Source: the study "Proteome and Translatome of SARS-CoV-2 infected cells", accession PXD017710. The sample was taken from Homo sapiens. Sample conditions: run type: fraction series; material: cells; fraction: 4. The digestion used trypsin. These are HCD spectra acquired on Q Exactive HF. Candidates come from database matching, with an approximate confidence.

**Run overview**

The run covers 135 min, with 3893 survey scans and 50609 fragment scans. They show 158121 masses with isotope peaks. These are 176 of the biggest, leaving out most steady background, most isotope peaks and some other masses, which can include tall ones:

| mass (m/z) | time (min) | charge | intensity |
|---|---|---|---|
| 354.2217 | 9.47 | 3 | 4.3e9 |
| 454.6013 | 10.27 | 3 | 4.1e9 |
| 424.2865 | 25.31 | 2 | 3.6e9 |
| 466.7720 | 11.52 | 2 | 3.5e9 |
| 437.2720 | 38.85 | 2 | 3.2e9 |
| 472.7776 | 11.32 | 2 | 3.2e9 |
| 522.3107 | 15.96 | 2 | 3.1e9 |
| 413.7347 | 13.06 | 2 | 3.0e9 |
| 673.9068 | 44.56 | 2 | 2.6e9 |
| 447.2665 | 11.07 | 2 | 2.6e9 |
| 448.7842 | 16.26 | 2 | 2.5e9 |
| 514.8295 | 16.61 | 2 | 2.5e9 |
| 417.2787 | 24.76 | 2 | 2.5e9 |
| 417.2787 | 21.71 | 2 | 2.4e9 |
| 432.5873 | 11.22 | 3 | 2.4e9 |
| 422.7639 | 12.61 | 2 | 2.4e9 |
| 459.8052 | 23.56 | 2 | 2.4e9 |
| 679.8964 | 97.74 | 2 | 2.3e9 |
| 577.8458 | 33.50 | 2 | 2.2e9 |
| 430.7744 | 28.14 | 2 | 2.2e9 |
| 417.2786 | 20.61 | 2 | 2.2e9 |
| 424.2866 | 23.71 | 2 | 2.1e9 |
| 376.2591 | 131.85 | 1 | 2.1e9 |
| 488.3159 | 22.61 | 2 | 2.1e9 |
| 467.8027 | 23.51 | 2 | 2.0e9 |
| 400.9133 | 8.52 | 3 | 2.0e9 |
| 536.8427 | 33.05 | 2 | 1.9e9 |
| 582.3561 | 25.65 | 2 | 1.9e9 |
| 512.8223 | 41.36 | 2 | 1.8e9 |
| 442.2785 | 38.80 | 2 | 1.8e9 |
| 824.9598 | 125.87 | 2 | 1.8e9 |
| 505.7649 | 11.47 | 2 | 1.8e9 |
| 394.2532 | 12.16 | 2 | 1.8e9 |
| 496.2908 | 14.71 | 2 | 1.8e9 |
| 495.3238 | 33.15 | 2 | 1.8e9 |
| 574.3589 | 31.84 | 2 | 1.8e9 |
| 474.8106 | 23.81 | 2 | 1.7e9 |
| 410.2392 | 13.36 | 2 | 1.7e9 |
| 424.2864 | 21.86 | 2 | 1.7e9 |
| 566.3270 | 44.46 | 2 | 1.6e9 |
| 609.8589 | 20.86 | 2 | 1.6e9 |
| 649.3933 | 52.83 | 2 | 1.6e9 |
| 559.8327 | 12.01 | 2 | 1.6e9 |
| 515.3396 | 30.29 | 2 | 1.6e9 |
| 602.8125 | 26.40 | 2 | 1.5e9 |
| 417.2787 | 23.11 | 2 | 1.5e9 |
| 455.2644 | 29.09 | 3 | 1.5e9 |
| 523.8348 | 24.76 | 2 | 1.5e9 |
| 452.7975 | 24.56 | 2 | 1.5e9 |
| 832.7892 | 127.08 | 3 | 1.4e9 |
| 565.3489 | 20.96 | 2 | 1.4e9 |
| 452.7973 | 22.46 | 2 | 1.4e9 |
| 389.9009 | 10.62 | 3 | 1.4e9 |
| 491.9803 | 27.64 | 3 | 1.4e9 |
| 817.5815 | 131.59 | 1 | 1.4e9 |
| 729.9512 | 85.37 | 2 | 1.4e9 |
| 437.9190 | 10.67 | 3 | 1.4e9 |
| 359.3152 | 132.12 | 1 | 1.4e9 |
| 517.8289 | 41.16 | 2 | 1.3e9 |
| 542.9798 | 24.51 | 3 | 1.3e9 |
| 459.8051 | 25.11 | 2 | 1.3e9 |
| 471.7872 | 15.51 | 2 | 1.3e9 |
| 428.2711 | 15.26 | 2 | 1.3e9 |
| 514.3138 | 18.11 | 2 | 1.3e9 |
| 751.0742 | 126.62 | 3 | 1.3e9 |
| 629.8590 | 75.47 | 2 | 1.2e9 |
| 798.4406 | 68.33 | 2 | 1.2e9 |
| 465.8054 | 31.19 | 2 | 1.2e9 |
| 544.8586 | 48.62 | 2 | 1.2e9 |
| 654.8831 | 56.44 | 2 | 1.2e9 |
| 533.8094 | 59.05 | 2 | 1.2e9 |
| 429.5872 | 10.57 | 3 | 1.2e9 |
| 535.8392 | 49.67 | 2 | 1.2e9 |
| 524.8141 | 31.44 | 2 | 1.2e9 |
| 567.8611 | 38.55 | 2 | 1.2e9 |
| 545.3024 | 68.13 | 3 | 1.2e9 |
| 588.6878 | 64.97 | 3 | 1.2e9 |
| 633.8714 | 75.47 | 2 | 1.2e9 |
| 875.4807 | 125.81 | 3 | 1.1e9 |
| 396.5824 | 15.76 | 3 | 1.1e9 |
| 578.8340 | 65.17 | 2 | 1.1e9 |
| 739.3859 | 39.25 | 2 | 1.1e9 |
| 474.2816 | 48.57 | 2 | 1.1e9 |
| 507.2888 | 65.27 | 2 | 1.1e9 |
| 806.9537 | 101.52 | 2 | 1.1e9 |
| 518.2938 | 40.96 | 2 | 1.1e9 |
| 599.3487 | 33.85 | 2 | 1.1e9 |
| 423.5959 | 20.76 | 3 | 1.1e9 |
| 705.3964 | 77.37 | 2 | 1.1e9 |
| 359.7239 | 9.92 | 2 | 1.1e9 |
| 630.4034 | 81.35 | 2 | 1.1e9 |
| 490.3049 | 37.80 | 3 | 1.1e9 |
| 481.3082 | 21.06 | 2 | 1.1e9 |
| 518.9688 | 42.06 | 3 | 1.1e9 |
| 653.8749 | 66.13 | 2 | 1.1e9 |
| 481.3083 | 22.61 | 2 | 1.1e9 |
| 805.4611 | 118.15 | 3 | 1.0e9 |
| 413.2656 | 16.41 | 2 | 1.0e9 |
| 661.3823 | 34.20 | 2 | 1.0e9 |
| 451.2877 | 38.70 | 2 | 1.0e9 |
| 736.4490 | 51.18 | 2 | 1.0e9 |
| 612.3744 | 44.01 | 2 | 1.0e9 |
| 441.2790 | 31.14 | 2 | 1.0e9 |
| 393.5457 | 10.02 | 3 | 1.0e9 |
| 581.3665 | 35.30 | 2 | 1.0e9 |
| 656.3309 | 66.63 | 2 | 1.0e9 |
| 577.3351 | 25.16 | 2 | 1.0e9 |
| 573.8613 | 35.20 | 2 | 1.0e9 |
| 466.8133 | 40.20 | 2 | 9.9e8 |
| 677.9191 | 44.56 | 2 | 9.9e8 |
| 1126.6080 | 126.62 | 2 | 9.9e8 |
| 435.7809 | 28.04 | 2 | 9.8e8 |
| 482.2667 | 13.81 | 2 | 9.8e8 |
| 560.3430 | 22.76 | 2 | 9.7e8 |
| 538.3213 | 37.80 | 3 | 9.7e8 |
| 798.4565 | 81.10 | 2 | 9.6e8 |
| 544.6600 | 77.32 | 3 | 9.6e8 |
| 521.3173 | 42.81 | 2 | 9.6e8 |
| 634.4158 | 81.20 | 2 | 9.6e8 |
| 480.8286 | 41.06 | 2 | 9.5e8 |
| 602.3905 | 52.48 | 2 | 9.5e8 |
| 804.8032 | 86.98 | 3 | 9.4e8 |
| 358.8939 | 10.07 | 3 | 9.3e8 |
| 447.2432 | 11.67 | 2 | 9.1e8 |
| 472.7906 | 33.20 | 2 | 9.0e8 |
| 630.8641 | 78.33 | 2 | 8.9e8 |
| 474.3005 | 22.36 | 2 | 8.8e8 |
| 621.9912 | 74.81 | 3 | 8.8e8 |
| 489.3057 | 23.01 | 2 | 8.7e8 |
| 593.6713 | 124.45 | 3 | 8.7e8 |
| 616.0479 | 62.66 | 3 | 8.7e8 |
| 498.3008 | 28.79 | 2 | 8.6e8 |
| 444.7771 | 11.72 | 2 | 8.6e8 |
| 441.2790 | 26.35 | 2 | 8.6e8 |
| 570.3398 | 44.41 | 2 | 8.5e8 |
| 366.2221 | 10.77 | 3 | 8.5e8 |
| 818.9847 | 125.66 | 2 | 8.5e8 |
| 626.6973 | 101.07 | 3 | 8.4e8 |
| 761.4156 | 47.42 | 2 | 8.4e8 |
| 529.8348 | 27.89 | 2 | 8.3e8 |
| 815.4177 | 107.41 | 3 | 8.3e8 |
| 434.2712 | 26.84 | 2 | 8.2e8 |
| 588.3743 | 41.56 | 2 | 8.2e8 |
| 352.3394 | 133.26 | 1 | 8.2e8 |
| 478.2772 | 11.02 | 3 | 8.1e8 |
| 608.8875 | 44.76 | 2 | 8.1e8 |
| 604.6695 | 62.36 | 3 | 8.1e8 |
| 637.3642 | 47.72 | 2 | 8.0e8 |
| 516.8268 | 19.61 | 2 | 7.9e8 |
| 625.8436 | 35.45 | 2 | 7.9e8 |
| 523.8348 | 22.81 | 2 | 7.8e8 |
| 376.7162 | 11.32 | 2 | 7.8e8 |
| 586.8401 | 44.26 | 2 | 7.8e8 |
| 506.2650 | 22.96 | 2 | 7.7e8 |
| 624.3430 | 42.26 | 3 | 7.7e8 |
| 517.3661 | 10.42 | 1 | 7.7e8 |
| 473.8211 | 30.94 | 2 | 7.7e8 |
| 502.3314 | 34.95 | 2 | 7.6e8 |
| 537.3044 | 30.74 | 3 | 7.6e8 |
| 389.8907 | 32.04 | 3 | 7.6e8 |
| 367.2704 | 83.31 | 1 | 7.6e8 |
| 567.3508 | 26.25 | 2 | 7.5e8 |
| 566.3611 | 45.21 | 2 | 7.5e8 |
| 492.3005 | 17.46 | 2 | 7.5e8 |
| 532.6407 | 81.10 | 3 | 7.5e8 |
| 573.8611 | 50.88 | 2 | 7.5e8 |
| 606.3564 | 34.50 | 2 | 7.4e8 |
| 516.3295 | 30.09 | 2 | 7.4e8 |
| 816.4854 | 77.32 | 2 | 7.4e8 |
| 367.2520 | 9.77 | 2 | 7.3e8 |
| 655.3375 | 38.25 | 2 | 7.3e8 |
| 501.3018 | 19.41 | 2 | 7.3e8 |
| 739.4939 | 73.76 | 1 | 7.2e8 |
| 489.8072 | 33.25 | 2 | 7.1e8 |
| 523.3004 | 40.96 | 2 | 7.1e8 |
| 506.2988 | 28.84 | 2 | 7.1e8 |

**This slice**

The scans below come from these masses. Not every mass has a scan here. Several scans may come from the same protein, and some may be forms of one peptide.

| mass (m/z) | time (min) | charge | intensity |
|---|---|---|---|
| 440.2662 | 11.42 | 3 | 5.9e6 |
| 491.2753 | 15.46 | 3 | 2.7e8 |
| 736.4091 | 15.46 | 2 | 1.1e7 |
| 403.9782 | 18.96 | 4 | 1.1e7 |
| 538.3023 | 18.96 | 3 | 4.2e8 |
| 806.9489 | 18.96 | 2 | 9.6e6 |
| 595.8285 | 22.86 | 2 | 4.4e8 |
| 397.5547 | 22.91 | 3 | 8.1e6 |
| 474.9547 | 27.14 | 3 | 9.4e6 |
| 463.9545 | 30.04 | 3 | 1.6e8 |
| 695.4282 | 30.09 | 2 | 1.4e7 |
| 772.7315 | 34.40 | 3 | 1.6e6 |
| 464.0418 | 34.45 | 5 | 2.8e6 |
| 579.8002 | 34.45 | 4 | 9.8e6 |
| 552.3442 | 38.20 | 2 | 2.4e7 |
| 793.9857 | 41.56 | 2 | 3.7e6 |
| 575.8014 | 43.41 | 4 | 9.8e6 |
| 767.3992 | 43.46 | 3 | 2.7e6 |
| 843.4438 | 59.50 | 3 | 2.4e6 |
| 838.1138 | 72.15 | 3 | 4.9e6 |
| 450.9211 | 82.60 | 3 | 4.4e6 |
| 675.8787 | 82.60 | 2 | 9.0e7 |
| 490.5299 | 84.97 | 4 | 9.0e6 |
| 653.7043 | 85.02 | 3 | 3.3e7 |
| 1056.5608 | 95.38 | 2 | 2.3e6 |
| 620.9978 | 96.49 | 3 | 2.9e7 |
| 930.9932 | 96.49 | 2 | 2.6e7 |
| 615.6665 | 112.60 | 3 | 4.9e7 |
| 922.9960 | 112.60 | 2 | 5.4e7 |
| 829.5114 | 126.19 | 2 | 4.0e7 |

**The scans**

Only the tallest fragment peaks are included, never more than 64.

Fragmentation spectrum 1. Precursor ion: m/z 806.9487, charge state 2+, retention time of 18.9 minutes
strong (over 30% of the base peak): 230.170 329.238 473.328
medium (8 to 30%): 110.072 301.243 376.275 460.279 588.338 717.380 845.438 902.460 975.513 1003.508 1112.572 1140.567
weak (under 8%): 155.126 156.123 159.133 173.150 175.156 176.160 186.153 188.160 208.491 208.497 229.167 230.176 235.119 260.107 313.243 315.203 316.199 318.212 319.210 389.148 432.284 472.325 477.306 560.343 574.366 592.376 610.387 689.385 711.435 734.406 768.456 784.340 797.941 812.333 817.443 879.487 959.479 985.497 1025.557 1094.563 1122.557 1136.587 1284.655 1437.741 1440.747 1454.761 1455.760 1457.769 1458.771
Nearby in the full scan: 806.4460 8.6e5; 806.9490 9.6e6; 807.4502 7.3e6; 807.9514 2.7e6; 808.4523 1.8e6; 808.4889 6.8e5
Peptide: (+229.16)-VMQEQGTHPK(+229.16) 99%
From: Myosin-9 (MYH9, P35579)
Marked peaks:
- y_2, 473.328
- cleaved tag, 230.170
- b_1, 329.238
- a_1, 301.243
- b_2, 460.279
- b_4, 717.380
- y_1, 376.275
- b_7, 1003.508
- b_3, 588.338
- b_6, 902.460
- immonium H, 110.072
- b_5, 845.438
- a_7, 975.513
- b_8, 1140.567
- a_8, 1112.572
- a_4, 689.385
- b_7-H2O, 985.497
- y_3, 610.387
- a_3, 560.343
- y_5, 768.456
- y_9, 1284.655
- a_5, 817.443
- b_8-H2O, 1122.557
- y_6-NH3, 879.487
- a_2, 432.284
- internal-HP, 235.119
- y_3-H2O, 592.376
- y_7, 1025.557
- y_4, 711.435
- internal-MQ, 260.107
- y_8-NH3, 1136.587
- internal-MQE, 389.148
- prec-H2O++, 797.941

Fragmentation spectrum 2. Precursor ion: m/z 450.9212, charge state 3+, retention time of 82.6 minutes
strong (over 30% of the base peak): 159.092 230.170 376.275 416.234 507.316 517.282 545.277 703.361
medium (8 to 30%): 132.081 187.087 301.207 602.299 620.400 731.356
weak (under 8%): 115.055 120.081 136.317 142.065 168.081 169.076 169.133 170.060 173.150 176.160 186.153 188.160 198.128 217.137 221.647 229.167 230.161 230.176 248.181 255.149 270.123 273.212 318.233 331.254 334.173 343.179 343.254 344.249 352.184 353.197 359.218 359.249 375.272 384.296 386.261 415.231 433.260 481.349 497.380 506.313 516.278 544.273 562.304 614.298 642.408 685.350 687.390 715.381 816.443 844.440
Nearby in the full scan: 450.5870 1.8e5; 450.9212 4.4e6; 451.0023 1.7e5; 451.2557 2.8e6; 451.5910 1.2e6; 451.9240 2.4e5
Peptide: (+229.16)-ADEWLMK(+229.16) 99%
From: Myosin-9 (MYH9, P35579) (or a close relative)
Marked peaks:
- b_3, 545.277
- y_2, 507.316
- b_2, 416.234
- immonium W, 159.092
- y_1, 376.275
- a_3, 517.282
- cleaved tag, 230.170
- a_4, 703.361
- b_4, 731.356
- y_3, 620.400
- b_1, 301.207
- a_1, 273.212
- y_1-NH3, 359.249
- b_5, 844.440
- a_5, 816.443

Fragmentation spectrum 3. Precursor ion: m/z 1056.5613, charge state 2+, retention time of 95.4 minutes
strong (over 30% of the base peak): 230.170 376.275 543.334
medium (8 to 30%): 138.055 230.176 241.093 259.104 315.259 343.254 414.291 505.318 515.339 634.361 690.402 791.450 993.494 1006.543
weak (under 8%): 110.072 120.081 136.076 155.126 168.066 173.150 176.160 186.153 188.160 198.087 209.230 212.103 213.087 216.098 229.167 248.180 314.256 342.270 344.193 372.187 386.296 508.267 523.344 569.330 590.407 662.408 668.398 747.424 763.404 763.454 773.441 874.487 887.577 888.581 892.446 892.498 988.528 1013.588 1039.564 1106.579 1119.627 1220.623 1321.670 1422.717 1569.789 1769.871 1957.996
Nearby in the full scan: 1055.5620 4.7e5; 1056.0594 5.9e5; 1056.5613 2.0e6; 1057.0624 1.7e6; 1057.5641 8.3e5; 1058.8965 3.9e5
Peptide: (+229.16)-IAEFTTNLTEEEEK(+229.16) 99%
From: Myosin-9 (MYH9, P35579)
Marked peaks:
- cleaved tag, 230.170
- b_3, 543.334
- y_1, 376.275
- b_1, 343.254
- a_1, 315.259
- b_2, 414.291
- b_4, 690.402
- y_2, 505.318
- a_3, 515.339
- y_3, 634.361
- b_7, 1006.543
- y_6, 993.494
- b_5, 791.450
- y_4, 763.404
- a_4, 662.408
- y_5, 892.446
- internal-TN-H2O, 198.087
- b_8, 1119.627
- b_6-H2O, 874.487
- internal-TN, 216.098
- y_10, 1422.717
- y_9, 1321.670
- a_5, 763.454
- b_6, 892.498
- immonium F, 120.081
- a_2, 386.296
- y_8, 1220.623
- b_7-H2O, 988.528
- y_7, 1106.579
- y_13, 1769.871
- b_5-H2O, 773.441
- y_11, 1569.789

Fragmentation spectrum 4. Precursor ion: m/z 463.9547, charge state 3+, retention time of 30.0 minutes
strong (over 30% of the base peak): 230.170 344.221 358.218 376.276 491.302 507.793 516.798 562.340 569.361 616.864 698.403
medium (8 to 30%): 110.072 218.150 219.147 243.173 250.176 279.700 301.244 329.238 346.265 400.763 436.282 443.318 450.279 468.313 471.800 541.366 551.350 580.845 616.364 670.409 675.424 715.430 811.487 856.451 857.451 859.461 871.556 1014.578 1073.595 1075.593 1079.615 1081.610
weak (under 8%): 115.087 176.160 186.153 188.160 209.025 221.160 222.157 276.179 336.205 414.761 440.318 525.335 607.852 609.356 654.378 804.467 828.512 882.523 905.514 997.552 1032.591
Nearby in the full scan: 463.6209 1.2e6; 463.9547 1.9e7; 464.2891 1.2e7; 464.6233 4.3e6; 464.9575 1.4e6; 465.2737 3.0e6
Peptide: (+229.16)-VRTELADK(+229.16) 99%
From: Myosin-9 (MYH9, P35579)
Marked peaks:
- y_1, 376.276
- cleaved tag, 230.170
- b_4-NH3, 698.403
- y_3, 562.340
- y_2, 491.302
- b_7++, 507.793
- b_3-NH3, 569.361
- b_4++, 358.218
- b_2-NH3, 468.313
- y_4, 675.424
- b_1, 329.238
- b_5-NH3, 811.487
- b_2++, 243.173
- b_7, 1014.578
- b_4, 715.430
- a_1, 301.244
- b_6++, 450.279
- b_5++, 414.761
- y_6, 905.514
- b_5, 828.512
- b_7-NH3, 997.552
- y_5, 804.467
- b_6-NH3, 882.523

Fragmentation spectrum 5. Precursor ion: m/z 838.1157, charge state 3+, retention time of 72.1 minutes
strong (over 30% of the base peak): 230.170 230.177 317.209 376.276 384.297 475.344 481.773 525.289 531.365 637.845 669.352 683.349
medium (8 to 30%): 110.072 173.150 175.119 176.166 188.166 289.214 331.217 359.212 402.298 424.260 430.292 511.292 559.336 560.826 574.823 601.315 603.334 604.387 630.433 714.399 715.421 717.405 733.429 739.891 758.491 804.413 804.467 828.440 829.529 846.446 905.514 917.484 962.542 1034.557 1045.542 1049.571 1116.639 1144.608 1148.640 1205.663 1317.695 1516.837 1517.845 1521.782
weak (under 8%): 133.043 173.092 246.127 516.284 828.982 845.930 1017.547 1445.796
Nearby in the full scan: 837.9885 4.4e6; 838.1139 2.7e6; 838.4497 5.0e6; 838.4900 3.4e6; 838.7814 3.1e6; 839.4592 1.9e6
Peptide: (+229.16)-K(+229.16)MEDSVGC(+57.02)LETAEEVK(+229.16) 99%
From: Myosin-9 (MYH9, P35579)
Marked peaks:
- b_4++, 481.773
- cleaved tag, 230.170
- y_1, 376.276
- b_8++, 683.349
- y_2, 475.344
- b_5++, 525.289
- b_7++, 603.334
- y_3, 604.387
- y_4, 733.429
- y_6, 905.514
- y_5, 804.467
- b_4, 962.542
- b_6++, 574.823
- b_10++, 804.413
- y_7, 1034.557
- b_7, 1205.663
- b_5, 1049.571
- b_9++, 739.891
- y_4-H2O, 715.421
- b_3++, 424.260
- b_6, 1148.640
- immonium C(cam), 133.043
- internal-TA, 173.092
- b_5-H2O++, 516.284
- b_11-H2O++, 845.930

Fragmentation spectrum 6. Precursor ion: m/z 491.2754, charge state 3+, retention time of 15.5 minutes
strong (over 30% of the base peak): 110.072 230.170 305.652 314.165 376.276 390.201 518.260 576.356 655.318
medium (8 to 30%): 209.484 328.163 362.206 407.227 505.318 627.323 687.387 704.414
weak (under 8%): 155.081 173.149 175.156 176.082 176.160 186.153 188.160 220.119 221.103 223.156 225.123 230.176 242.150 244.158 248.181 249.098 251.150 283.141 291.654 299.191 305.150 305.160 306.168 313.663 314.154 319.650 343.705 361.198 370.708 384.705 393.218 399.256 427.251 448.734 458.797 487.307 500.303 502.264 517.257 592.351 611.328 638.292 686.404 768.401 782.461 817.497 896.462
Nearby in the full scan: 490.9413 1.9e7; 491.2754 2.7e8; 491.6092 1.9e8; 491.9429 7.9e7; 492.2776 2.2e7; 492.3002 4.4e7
Peptide: (+229.16)-C(+57.02)QHLQAEK(+229.16) 99%
From: Myosin-9 (MYH9, P35579)
Marked peaks:
- immonium H, 110.072
- b_2, 518.260
- cleaved tag, 230.170
- b_1, 390.201
- b_3, 655.318
- y_3, 576.356
- y_1, 376.276
- a_3, 627.323
- b_3++, 328.163
- y_4-NH3, 687.387
- y_2, 505.318
- y_4, 704.414
- a_1, 362.206
- y_4-H2O, 686.404
- y_4-H2O++, 343.705
- y_5, 817.497
- y_2-H2O, 487.307
- b_4++, 384.705
- internal-LQ, 242.150
- b_4, 768.401
- internal-HL, 251.150
- b_3-NH3, 638.292
- b_5++, 448.734
- internal-HL-CO, 223.156
- b_3-NH3++, 319.650
- y_2-H2O++, 244.158
- b_5, 896.462

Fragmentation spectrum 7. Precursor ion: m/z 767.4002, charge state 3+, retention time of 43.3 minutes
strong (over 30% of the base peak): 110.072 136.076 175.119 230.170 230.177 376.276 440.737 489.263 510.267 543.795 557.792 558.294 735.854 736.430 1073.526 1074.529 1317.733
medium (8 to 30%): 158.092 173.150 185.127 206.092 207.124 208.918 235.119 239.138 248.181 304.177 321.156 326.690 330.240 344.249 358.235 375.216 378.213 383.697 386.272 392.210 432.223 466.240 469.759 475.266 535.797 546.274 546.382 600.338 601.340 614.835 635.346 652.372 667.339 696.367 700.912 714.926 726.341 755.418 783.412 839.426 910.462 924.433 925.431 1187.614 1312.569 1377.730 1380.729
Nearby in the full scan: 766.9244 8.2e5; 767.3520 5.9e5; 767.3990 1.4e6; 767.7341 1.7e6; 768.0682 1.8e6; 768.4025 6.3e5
Peptide: (+229.16)-RHEMPPHIYAITDTAYR 99%
From: Myosin-9 (MYH9, P35579)
Marked peaks:
- b_5++, 440.737
- cleaved tag, 230.170
- y_4, 510.267
- b_7++ isotope, 558.294
- immonium H, 110.072
- b_6++, 489.263
- b_7++, 557.792
- y_1, 175.119
- immonium Y, 136.076
- y_9, 1073.526
- b_4, 783.412
- b_3++, 326.690
- b_4++, 392.210
- b_3, 652.372
- y_8, 910.462
- internal-PH-CO, 207.124
- internal-AI, 185.127
- b_3-NH3, 635.346
- y_1-NH3, 158.092
- b_1, 386.272
- internal-PH, 235.119
- y_2-NH3, 321.156
- y_6, 726.341
- y_7, 839.426
- a_4, 755.418
- b_4-NH3++, 383.697
- b_5-NH3++, 432.223

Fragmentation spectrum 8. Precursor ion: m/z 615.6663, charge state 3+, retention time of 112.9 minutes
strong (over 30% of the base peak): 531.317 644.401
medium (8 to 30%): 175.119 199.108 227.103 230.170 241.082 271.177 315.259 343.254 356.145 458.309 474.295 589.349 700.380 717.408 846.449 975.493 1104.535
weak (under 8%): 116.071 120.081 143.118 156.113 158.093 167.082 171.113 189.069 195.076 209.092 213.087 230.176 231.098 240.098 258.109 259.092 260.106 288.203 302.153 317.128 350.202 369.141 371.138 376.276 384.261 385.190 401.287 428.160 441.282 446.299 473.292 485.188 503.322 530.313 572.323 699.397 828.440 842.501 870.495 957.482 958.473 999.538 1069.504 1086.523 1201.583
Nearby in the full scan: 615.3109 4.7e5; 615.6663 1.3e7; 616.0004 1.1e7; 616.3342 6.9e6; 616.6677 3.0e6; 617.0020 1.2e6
Peptide: (+229.16)-IMGIPEEEQMGLLR 99%
From: Myosin-9 (MYH9, P35579)
Marked peaks:
- b_3, 531.317
- b_4, 644.401
- b_2, 474.295
- internal-PE, 227.103
- y_4, 458.309
- b_1, 343.254
- internal-PE-CO, 199.108
- cleaved tag, 230.170
- y_1, 175.119
- y_5, 589.349
- y_6, 717.408
- a_1, 315.259
- y_8, 975.493
- y_7, 846.449
- internal-PEE, 356.145
- y_9, 1104.535
- internal-EE-H2O, 241.082
- y_2-NH3, 271.177
- y_6-NH3, 700.380
- y_2, 288.203
- y_9-H2O, 1086.523
- y_1-NH3, 158.093
- a_3, 503.322
- internal-EE, 259.092
- y_8-H2O, 957.482
- b_6, 870.495
- internal-EQ-H2O, 240.098
- internal-MGI, 302.153
- y_7-H2O, 828.440
- y_3, 401.287
- internal-EQ, 258.109
- a_2, 446.299
- internal-PEEE, 485.188
- y_4-NH3, 441.282
- internal-GI-CO, 143.118
- internal-EE-CO, 231.098
- y_10, 1201.583
- internal-MG, 189.069
- a_6, 842.501
- y_5-NH3, 572.323
- b_7, 999.538
- y_8-NH3, 958.473
- internal-GI, 171.113
- y_3-NH3, 384.261
- internal-QMG, 317.128
- internal-QM, 260.106
- internal-PE-H2O, 209.092

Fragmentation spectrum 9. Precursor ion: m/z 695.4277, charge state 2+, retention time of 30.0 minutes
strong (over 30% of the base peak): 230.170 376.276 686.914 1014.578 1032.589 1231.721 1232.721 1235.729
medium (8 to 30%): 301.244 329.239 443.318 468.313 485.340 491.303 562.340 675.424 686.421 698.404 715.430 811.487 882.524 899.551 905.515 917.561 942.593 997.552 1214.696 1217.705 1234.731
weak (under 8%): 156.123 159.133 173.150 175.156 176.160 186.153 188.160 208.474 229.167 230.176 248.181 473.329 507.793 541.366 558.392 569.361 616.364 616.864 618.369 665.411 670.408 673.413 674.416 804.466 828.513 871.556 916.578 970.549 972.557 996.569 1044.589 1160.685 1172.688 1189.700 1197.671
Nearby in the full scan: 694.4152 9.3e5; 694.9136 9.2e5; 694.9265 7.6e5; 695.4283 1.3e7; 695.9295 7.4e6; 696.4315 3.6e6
Same neutral mass as scan 4, in a different charge state and at about the same time. Recurring here: scan 4's b_7, b_7++, y_1, y_2, y_3, y_4, y_5 and y_6.
Peptide: (+229.16)-VRTELADK(+229.16) 99%
From: Myosin-9 (MYH9, P35579)
Marked peaks:
- cleaved tag, 230.170
- b_7, 1014.578
- y_1, 376.276
- prec-NH3++, 686.914
- b_7-NH3, 997.552
- b_4-NH3, 698.404
- b_4, 715.430
- b_1, 329.239
- b_2, 485.340
- y_6, 905.515
- a_1, 301.244
- b_5-NH3, 811.487
- y_4, 675.424
- prec-H2O++, 686.421
- y_2, 491.303
- b_6-NH3, 882.524
- y_3, 562.340
- b_6, 899.551
- b_2-NH3, 468.313
- b_7++, 507.793
- a_6, 871.556
- b_3-NH3, 569.361
- b_5, 828.513
- y_5, 804.466
- b_7-H2O, 996.569
- y_7-NH3, 1044.589
- a_3, 558.392

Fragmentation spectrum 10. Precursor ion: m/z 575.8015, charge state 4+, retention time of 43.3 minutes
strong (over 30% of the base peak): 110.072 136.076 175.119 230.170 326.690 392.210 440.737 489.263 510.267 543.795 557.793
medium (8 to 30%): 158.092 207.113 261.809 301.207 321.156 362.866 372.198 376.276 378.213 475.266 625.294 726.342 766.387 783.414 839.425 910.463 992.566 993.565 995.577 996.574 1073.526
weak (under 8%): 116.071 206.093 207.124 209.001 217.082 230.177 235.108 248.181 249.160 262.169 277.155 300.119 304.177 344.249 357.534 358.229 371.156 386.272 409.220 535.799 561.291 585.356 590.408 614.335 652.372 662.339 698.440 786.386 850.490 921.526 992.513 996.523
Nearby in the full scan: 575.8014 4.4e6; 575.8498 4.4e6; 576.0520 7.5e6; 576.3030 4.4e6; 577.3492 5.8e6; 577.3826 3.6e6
Same neutral mass as scan 7, in a different charge state and at about the same time. The peaks in common include scan 7's b_6++, b_7++, y_1, y_4, y_6, y_7, y_8 and y_9.
Peptide: (+229.16)-RHEMPPHIYAITDTAYR 99%
From: Myosin-9 (MYH9, P35579)
Marked peaks:
- b_4++, 392.210
- b_5++, 440.737
- b_7++, 557.793
- b_6++, 489.263
- immonium H, 110.072
- y_4, 510.267
- immonium Y, 136.076
- y_1, 175.119
- cleaved tag, 230.170
- b_3++, 326.690
- y_6, 726.342
- y_8, 910.463
- y_9, 1073.526
- y_2-NH3, 321.156
- y_7, 839.425
- b_4, 783.414
- y_5, 625.294
- y_1-NH3, 158.092
- b_7+++, 372.198
- b_4+++, 261.809
- internal-YA-CO, 207.113
- b_4-NH3, 766.387
- internal-IY-CO, 249.160
- internal-YA, 235.108
- b_3, 652.372
- b_8++, 614.335
- y_11++, 662.339
- internal-IY, 277.155
- b_2++, 262.169
- y_3, 409.220
- internal-TD, 217.082
- b_1, 386.272

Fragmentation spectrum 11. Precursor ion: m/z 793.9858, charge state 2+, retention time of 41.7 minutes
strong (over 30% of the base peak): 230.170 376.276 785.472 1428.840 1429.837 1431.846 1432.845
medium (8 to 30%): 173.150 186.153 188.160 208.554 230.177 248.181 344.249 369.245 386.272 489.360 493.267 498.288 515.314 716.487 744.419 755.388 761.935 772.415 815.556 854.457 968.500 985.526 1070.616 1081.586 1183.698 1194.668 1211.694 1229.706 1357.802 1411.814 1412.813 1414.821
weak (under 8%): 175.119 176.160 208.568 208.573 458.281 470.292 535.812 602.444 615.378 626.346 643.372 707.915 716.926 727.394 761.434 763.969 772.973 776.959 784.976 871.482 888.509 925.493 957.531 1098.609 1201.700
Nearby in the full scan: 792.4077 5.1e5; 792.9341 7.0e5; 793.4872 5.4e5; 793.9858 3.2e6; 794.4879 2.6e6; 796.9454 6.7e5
Peptide: (+229.16)-REQEVNILK(+229.16) 99%
From: Myosin-9 (MYH9, P35579)
Marked peaks:
- cleaved tag, 230.170
- y_1, 376.276
- prec-NH3++, 785.472
- y_2, 489.360
- a_7, 1070.616
- y_8-H2O, 1183.698
- b_4-NH3, 755.388
- b_6-NH3, 968.500
- b_6, 985.526
- b_1, 386.272
- b_4, 772.415
- b_7-NH3, 1081.586
- y_4, 716.487
- b_6++, 493.267
- b_5-NH3, 854.457
- y_5, 815.556
- b_8, 1211.694
- a_4, 744.419
- b_2-NH3, 498.288
- b_8-NH3, 1194.668
- b_2, 515.314
- y_3, 602.444
- y_8, 1201.700
- b_5, 871.482
- prec-H2O++, 784.976
- b_3-NH3, 626.346
- b_7, 1098.609
- a_6, 957.531
- a_3, 615.378
- b_3, 643.372

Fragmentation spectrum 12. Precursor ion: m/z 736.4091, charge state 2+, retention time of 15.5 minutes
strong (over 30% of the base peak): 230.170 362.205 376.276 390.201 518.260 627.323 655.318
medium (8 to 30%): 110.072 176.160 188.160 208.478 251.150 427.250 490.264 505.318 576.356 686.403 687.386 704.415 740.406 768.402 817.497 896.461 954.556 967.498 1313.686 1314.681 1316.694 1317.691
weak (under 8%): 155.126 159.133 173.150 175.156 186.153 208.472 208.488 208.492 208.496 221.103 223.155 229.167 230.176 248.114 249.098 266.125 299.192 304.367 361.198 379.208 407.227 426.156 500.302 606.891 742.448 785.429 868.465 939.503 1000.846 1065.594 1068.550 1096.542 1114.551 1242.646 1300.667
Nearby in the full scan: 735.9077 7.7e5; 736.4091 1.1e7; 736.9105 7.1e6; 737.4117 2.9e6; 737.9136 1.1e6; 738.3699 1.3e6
Same neutral mass as scan 6, at another charge and at about the same time. Recurring here: that scan's b_3, b_4, b_5, y_1, y_2, y_3, y_4 and y_5.
Peptide: (+229.16)-C(+57.02)QHLQAEK(+229.16) 99%
From: Myosin-9 (MYH9, P35579)
Marked peaks:
- cleaved tag, 230.170
- b_3, 655.318
- b_2, 518.260
- b_1, 390.201
- y_1, 376.276
- a_3, 627.323
- a_1, 362.205
- b_5, 896.461
- y_3, 576.356
- b_4, 768.402
- y_5, 817.497
- y_4, 704.415
- y_2, 505.318
- a_2, 490.264
- immonium H, 110.072
- a_4, 740.406
- y_4-NH3, 687.386
- internal-HL, 251.150
- y_6, 954.556
- b_6, 967.498
- y_4-H2O, 686.403
- b_7, 1096.542
- internal-QHL, 379.208
- internal-QH, 266.125
- internal-HL-CO, 223.155
- a_5, 868.465
- y_7-NH3, 1065.594
- a_6, 939.503
- a_7, 1068.550

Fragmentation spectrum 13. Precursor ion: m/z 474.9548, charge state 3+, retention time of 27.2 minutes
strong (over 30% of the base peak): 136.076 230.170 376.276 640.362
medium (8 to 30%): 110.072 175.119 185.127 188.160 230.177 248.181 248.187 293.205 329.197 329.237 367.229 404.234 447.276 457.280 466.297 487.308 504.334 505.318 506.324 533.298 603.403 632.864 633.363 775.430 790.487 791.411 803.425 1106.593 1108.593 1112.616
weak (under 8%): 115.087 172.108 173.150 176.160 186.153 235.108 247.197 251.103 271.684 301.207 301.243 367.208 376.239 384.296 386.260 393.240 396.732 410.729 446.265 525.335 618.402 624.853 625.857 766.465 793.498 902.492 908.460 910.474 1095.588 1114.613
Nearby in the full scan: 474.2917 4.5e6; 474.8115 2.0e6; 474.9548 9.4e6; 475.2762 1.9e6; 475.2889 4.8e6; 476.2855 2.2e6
Peptide: (+229.16)-VGRDYVQK(+229.16) 99%
From: Myosin-9 (MYH9, P35579) (or a close relative)
Marked peaks:
- cleaved tag, 230.170
- b_4-NH3, 640.362
- y_1, 376.276
- immonium Y, 136.076
- y_2, 504.334
- y_2-NH3, 487.308
- b_4++, 329.197
- b_5-NH3, 803.425
- y_3, 603.403
- b_1, 329.237
- b_2, 386.260
- y_4, 766.465
- a_1, 301.243
- b_3-NH3, 525.335
- b_3++, 271.684
- b_5++, 410.729
- b_6-NH3, 902.492

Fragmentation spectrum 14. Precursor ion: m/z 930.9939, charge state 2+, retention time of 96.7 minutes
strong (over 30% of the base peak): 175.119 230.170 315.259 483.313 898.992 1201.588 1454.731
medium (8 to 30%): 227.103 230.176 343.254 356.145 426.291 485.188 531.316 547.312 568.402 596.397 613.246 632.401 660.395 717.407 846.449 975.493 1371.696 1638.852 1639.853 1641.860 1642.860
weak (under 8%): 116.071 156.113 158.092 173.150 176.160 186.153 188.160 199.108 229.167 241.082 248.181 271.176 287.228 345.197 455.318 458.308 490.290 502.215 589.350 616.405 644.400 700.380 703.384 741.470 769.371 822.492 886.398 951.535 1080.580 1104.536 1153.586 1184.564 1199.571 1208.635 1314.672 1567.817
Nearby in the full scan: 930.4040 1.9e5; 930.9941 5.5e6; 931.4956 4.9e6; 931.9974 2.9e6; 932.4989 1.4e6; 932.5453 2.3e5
Compared with scan 8, the neutral mass is about 16.00 Da heavier. The peaks in common include that scan's y_1, y_4, y_5, y_6, y_7, y_8, y_9 and y_10. Moved by the same mass: scan 8's b_2 to 490.290, b_3 to 547.312, b_4 to 660.395.
Peptide: (+229.16)-IM(+15.99)GIPEEEQMGLLR 99%
From: Myosin-9 (MYH9, P35579)
Marked peaks:
- cleaved tag, 230.170
- a_1, 315.259
- y_10, 1201.588
- b_3-CH4SO, 483.313
- y_13-CH4SO, 1454.731
- prec-CH4SO++, 898.992
- y_1, 175.119
- b_1, 343.254
- b_4-CH4SO, 596.397
- b_4, 660.395
- internal-PEEE, 485.188
- y_6, 717.407
- internal-PEE, 356.145
- y_12, 1371.696
- y_8, 975.493
- y_7, 846.449
- b_3, 547.312
- a_4, 632.401
- internal-PEEEQ, 613.246
- b_2-CH4SO, 426.291
- y_4, 458.308
- y_1-NH3, 158.092
- y_2-NH3, 271.176
- y_5, 589.350
- y_9, 1104.536
- b_8-CH4SO, 1080.580
- b_7-CH4SO, 951.535
- y_6-NH3, 700.380
- b_2, 490.290
- y_10-NH3, 1184.564
- b_9-CH4SO, 1208.635
- b_6-CH4SO, 822.492
- y_11, 1314.672

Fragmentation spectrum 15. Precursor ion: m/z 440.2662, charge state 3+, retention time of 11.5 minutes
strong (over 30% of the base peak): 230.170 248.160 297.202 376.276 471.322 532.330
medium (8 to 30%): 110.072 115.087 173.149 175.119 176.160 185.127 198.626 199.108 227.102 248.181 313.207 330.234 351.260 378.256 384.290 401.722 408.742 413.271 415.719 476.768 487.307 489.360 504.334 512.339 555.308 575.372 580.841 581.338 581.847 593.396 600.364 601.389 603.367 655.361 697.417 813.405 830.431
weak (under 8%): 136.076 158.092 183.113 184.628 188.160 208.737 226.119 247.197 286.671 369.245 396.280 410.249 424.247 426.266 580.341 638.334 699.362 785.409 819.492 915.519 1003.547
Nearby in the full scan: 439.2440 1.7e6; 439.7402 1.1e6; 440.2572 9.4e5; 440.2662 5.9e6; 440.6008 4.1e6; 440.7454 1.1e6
Peptide: (+229.16)-RGESGNIK(+229.16) 90%
From: Serine/Arginine-related protein 53 (RSRC1, Q96IZ7)
Marked peaks:
- cleaved tag, 230.170
- y_1, 376.276
- b_6, 830.431
- b_3-NH3, 555.308
- b_6++, 415.719
- b_6-NH3, 813.405
- y_2, 489.360
- b_5-NH3, 699.362
- b_2-NH3, 426.266
- b_3++, 286.671

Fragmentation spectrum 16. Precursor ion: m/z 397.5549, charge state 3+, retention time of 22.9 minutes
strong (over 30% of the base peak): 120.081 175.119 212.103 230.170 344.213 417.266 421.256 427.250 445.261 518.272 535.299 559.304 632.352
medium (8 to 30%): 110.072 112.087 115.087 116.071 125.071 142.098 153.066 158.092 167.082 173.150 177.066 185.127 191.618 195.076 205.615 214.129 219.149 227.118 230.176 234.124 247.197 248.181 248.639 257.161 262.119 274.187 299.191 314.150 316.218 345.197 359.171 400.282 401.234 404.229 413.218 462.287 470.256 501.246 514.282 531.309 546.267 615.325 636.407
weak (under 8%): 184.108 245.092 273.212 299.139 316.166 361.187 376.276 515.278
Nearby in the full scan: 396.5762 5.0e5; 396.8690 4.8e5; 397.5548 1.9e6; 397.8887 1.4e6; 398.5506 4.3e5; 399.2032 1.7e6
Peptide: (+229.16)-NTNPNFVR 99%
From: Myosin-9 (MYH9, P35579) (or a close relative)
Marked peaks:
- b_1, 344.213
- y_1, 175.119
- cleaved tag, 230.170
- y_4, 535.299
- b_2, 445.261
- y_5, 632.352
- y_3, 421.256
- a_2, 417.266
- b_3, 559.304
- immonium F, 120.081
- b_2-H2O, 427.250
- internal-NP, 212.103
- y_4-NH3, 518.272
- a_1, 316.218
- y_2, 274.187
- a_3, 531.309
- y_1-NH3, 158.092
- y_5-NH3, 615.325
- internal-NF-CO, 234.124
- internal-PNF, 359.171
- y_2-NH3, 257.161
- internal-NF, 262.119
- immonium R-NH3, 112.087
- y_3-NH3, 404.229
- internal-NP-CO, 184.108
- internal-NFV, 361.187

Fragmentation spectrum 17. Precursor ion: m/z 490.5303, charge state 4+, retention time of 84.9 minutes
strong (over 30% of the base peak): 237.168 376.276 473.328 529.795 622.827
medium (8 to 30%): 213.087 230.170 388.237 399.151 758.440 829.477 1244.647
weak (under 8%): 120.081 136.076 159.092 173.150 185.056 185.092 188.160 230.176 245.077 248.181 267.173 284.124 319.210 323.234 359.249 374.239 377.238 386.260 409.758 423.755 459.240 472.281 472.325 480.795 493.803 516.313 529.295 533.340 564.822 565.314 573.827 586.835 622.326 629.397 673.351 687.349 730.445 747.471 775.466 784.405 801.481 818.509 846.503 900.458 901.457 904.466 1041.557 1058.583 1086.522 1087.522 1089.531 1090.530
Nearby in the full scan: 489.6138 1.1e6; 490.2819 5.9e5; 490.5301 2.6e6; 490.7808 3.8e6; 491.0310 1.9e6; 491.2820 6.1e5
Peptide: (+229.16)-FRLEAPDADELPK(+229.16) 99%
From: Aconitate hydratase, mitochondrial (ACO2, Q99798)
Marked peaks:
- y_2, 473.328
- b_9++, 622.827
- b_7++, 529.795
- y_1, 376.276
- y_2++, 237.168
- cleaved tag, 230.170
- b_4++, 388.237
- b_4-NH3, 758.440
- b_5-NH3, 829.477
- internal-PD, 213.087
- internal-PDAD, 399.151
- b_9, 1244.647
- b_7, 1058.583
- b_5++, 423.755
- b_8++, 565.314
- b_4, 775.466
- b_10++, 687.349
- internal-APD, 284.124
- b_3-NH3, 629.397
- b_5, 846.503
- b_2-NH3, 516.313
- b_6++, 472.281
- b_2++, 267.173
- internal-DE, 245.077
- immonium F, 120.081
- b_1, 377.238
- a_4, 747.471
- b_2, 533.340
- b_7-NH3, 1041.557
- internal-PD-CO, 185.092
- a_5, 818.509
- y_1-NH3, 359.249

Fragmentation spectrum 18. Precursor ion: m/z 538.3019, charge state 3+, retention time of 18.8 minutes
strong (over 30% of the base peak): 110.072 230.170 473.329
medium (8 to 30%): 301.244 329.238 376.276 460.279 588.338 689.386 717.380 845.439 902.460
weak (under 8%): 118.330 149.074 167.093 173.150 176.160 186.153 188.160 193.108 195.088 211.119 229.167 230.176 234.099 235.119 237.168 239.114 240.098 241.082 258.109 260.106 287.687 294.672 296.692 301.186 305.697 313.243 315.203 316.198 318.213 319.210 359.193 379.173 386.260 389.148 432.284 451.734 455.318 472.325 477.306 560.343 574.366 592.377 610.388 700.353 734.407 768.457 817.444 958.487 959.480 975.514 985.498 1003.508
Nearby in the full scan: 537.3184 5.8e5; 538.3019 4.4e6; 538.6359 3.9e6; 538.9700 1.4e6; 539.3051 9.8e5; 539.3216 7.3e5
The same neutral mass as scan 1, in a different charge state and at about the same time. The peaks in common include that scan's b_4, b_5, b_6, b_7, y_1, y_2, y_3 and y_5.
Peptide: (+229.16)-VMQEQGTHPK(+229.16) 99%
From: Myosin-9 (MYH9, P35579)
Marked peaks:
- y_2, 473.329
- immonium H, 110.072
- cleaved tag, 230.170
- b_2, 460.279
- y_1, 376.276
- b_3, 588.338
- b_4, 717.380
- b_1, 329.238
- b_6, 902.460
- b_5, 845.439
- a_1, 301.244
- a_4, 689.386
- a_7, 975.514
- a_3, 560.343
- b_7-H2O, 985.498
- b_7, 1003.508
- y_2++, 237.168
- internal-QE-H2O, 240.098
- a_5, 817.444
- y_3++, 305.697
- internal-MQ, 260.106
- internal-HP, 235.119
- y_3, 610.388
- a_2, 432.284
- internal-TH-CO, 211.119
- y_5, 768.457
- internal-TH, 239.114
- internal-QE, 258.109
- b_4-NH3, 700.353
- y_2-H2O, 455.318
- y_3-H2O, 592.377
- internal-MQE, 389.148

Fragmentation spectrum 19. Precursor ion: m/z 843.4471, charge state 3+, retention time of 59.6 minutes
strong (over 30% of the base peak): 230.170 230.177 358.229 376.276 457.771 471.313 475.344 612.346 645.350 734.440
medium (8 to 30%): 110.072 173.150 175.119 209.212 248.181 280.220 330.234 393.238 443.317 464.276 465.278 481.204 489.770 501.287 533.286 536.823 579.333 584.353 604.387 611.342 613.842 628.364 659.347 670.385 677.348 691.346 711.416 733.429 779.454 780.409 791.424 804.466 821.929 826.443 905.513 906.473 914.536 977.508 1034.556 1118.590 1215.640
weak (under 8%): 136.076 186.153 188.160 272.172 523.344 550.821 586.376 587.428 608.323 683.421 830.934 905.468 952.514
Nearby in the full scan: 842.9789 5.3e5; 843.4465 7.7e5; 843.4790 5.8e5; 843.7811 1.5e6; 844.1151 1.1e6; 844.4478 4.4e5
Relative to scan 5, the neutral mass is about 15.99 Da heavier. Shared peaks include scan 5's y_1, y_2, y_3, y_4, y_5, y_6 and y_7. Shifted by that mass, divided by the ion's charge: scan 5's b_4++ to 489.770, b_5++ to 533.286, b_8++ to 691.346.
Peptide: (+229.16)-K(+229.16)M(+15.99)EDSVGC(+57.02)LETAEEVK(+229.16) 99%
From: Myosin-9 (MYH9, P35579)
Marked peaks:
- cleaved tag, 230.170
- y_1, 376.276
- y_2, 475.344
- y_4, 733.429
- y_3, 604.387
- y_5, 804.466
- y_6, 905.513
- b_8++, 691.346
- b_4++, 489.770
- y_7, 1034.556
- b_5++, 533.286
- b_4-CH4SO, 914.536
- b_1, 587.428
- y_3-H2O, 586.376

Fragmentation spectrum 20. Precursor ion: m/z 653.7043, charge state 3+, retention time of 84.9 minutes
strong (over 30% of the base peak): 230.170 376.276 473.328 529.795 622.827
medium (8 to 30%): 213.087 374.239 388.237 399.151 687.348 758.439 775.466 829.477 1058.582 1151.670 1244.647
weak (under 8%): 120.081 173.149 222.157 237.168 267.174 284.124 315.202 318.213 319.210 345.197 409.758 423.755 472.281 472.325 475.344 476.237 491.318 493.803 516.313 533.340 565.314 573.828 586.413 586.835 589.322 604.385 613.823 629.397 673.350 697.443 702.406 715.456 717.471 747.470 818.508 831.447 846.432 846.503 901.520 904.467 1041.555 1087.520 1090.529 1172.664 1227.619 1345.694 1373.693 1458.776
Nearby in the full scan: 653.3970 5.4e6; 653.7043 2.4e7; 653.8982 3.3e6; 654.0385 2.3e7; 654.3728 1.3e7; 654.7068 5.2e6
Same neutral mass as scan 17, in a different charge state and at about the same time. Shared peaks include scan 17's b_7++, b_8++, b_9, b_9++, b_10++, y_1, y_2 and y_2++.
Peptide: (+229.16)-FRLEAPDADELPK(+229.16) 99%
From: Aconitate hydratase, mitochondrial (ACO2, Q99798)
Marked peaks:
- y_2, 473.328
- b_9++, 622.827
- cleaved tag, 230.170
- b_7++, 529.795
- y_1, 376.276
- b_9, 1244.647
- b_4-NH3, 758.439
- b_4++, 388.237
- b_5-NH3, 829.477
- b_7, 1058.582
- internal-PD, 213.087
- b_10++, 687.348
- b_4, 775.466
- internal-PDAD, 399.151
- y_2++, 237.168
- b_10, 1373.693
- b_2-NH3, 516.313
- b_3-NH3, 629.397
- internal-APD, 284.124
- b_2++, 267.174
- b_5++, 423.755
- b_8++, 565.314
- y_3, 586.413
- y_4, 715.456
- immonium F, 120.081
- b_5, 846.503
- a_10, 1345.694
- b_3-NH3++, 315.202
- b_6++, 472.281
- y_6, 901.520
- b_2, 533.340
- a_5, 818.508
- b_7-NH3, 1041.555
- b_9-NH3, 1227.619
- y_4-H2O, 697.443
- a_4, 747.470
- b_9-H2O++, 613.823

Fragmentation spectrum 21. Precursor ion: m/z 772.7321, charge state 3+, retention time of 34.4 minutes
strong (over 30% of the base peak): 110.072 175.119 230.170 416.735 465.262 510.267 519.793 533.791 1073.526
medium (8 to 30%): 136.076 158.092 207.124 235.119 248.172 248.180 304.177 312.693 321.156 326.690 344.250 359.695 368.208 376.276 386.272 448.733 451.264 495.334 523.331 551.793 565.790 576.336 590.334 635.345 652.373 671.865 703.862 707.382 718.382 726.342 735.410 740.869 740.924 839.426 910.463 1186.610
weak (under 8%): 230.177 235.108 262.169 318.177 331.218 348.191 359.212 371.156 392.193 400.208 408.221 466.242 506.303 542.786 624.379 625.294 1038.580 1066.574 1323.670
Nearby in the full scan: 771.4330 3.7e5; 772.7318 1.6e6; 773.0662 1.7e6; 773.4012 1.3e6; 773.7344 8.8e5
Compared with scan 7, this peptide measures about 16.00 Da heavier. Shared peaks include scan 7's b_3, b_3++, y_1, y_4, y_6, y_7, y_8 and y_9. Moved by the same mass, divided by the ion's charge: scan 7's b_4++ to 400.208, b_5++ to 448.733, b_7++ to 565.790.
Peptide: (+229.16)-RHEM(+15.99)PPHIYAITDTAYR 99%
From: Myosin-9 (MYH9, P35579)
Marked peaks:
- y_4, 510.267
- y_9, 1073.526
- immonium H, 110.072
- y_1, 175.119
- cleaved tag, 230.170
- y_10, 1186.610
- immonium Y, 136.076
- y_8, 910.463
- b_7++, 565.790
- b_1, 386.272
- y_7, 839.426
- b_3++, 326.690
- b_4-CH4SO, 735.410
- y_6, 726.342
- b_3, 652.373
- y_2-NH3, 321.156
- b_5++, 448.733
- internal-PH-CO, 207.124
- b_3-NH3, 635.345
- internal-PH, 235.119
- y_1-NH3, 158.092
- b_9++, 703.862
- b_2, 523.331
- a_2, 495.334
- b_3-NH3++, 318.177
- b_4++, 400.208
- a_3, 624.379
- y_5, 625.294
- b_2++, 262.169
- b_7-CH4SO, 1066.574
- internal-IYA, 348.191
- b_2-NH3, 506.303
- y_11, 1323.670
- y_3-NH3, 392.193
- internal-YA, 235.108

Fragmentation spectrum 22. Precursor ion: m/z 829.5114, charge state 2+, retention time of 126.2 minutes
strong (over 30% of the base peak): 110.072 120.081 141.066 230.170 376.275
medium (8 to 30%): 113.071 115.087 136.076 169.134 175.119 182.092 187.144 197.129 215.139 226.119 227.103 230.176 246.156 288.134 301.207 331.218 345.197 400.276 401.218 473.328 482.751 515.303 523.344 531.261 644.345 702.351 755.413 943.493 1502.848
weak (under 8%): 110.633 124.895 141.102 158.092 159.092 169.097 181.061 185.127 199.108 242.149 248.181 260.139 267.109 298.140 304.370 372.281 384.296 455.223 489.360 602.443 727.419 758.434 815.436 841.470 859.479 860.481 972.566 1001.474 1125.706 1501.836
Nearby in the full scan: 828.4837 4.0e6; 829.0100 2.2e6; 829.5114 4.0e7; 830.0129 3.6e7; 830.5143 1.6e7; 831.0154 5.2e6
Peptide: (+229.16)-DLEDLQILIK(+229.16) 90%
From: Aconitate hydratase, mitochondrial (ACO2, Q99798)
Marked peaks:
- cleaved tag, 230.170
- y_1, 376.275
- b_4, 702.351
- b_1, 345.197
- b_6, 943.493
- y_3, 602.443
- y_2, 489.360
- b_5, 815.436

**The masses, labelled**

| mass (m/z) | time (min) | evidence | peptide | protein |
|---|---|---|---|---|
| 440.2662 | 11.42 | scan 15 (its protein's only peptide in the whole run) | (+229.16)-RGESGNIK(+229.16) | RSRC1 (rests on one peptide) |
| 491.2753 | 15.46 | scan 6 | (+229.16)-C(+57.02)QHLQAEK(+229.16) | MYH9 |
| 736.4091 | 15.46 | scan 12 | (+229.16)-C(+57.02)QHLQAEK(+229.16) | MYH9 |
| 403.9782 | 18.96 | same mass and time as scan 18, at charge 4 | (+229.16)-VMQEQGTHPK(+229.16) | MYH9 |
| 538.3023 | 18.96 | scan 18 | (+229.16)-VMQEQGTHPK(+229.16) | MYH9 |
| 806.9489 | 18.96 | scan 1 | (+229.16)-VMQEQGTHPK(+229.16) | MYH9 |
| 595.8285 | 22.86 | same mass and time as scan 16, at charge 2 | (+229.16)-NTNPNFVR | MYH9 (or a close relative) |
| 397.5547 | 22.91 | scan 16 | (+229.16)-NTNPNFVR | MYH9 (or a close relative) |
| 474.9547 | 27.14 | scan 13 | (+229.16)-VGRDYVQK(+229.16) | MYH9 (or a close relative) |
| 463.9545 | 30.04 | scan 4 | (+229.16)-VRTELADK(+229.16) | MYH9 |
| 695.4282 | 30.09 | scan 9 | (+229.16)-VRTELADK(+229.16) | MYH9 |
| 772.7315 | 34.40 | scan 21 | (+229.16)-RHEM(+15.99)PPHIYAITDTAYR | MYH9 |
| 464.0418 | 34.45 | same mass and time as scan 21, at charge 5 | (+229.16)-RHEM(+15.99)PPHIYAITDTAYR | MYH9 |
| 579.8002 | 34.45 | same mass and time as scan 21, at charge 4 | (+229.16)-RHEM(+15.99)PPHIYAITDTAYR | MYH9 |
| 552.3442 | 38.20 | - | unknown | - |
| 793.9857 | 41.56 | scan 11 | (+229.16)-REQEVNILK(+229.16) | MYH9 |
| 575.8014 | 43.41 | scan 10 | (+229.16)-RHEMPPHIYAITDTAYR | MYH9 |
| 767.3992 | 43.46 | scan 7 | (+229.16)-RHEMPPHIYAITDTAYR | MYH9 |
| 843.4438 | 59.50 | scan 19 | (+229.16)-K(+229.16)M(+15.99)EDSVGC(+57.02)LETAEEVK(+229.16) | MYH9 |
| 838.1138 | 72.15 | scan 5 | (+229.16)-K(+229.16)MEDSVGC(+57.02)LETAEEVK(+229.16) | MYH9 |
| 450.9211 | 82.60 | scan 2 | (+229.16)-ADEWLMK(+229.16) | MYH9 (or a close relative) |
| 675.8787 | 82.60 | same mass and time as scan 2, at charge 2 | (+229.16)-ADEWLMK(+229.16) | MYH9 (or a close relative) |
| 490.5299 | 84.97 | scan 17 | (+229.16)-FRLEAPDADELPK(+229.16) | ACO2 |
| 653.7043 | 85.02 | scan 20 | (+229.16)-FRLEAPDADELPK(+229.16) | ACO2 |
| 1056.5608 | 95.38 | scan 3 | (+229.16)-IAEFTTNLTEEEEK(+229.16) | MYH9 |
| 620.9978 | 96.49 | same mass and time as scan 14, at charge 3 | (+229.16)-IM(+15.99)GIPEEEQMGLLR | MYH9 |
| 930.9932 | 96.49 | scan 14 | (+229.16)-IM(+15.99)GIPEEEQMGLLR | MYH9 |
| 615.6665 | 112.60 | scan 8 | (+229.16)-IMGIPEEEQMGLLR | MYH9 |
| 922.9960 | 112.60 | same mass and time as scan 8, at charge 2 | (+229.16)-IMGIPEEEQMGLLR | MYH9 |
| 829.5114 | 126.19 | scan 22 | (+229.16)-DLEDLQILIK(+229.16) | ACO2 |

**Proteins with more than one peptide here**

- Scans 1, 2, 3, 4, 5, 6, 7, 8, 9, 10, 11, 12, 13, 14, 16, 18, 19 and 21: 11 peptides of Myosin-9 (MYH9, P35579). These scans cover residues 143-159, 328-341, 396-403, 546-555, 581-587, 663-670, 931-938, 1001-1014, 1165-1173, 1267-1274 and 1372-1387 of its 1960 residues. 3 of the peptides could also come from a close relative.
- Scans 17, 20 and 22: 2 peptides of Aconitate hydratase, mitochondrial (ACO2, Q99798). These scans cover residues 522-534 and 578-587 of its 780 residues.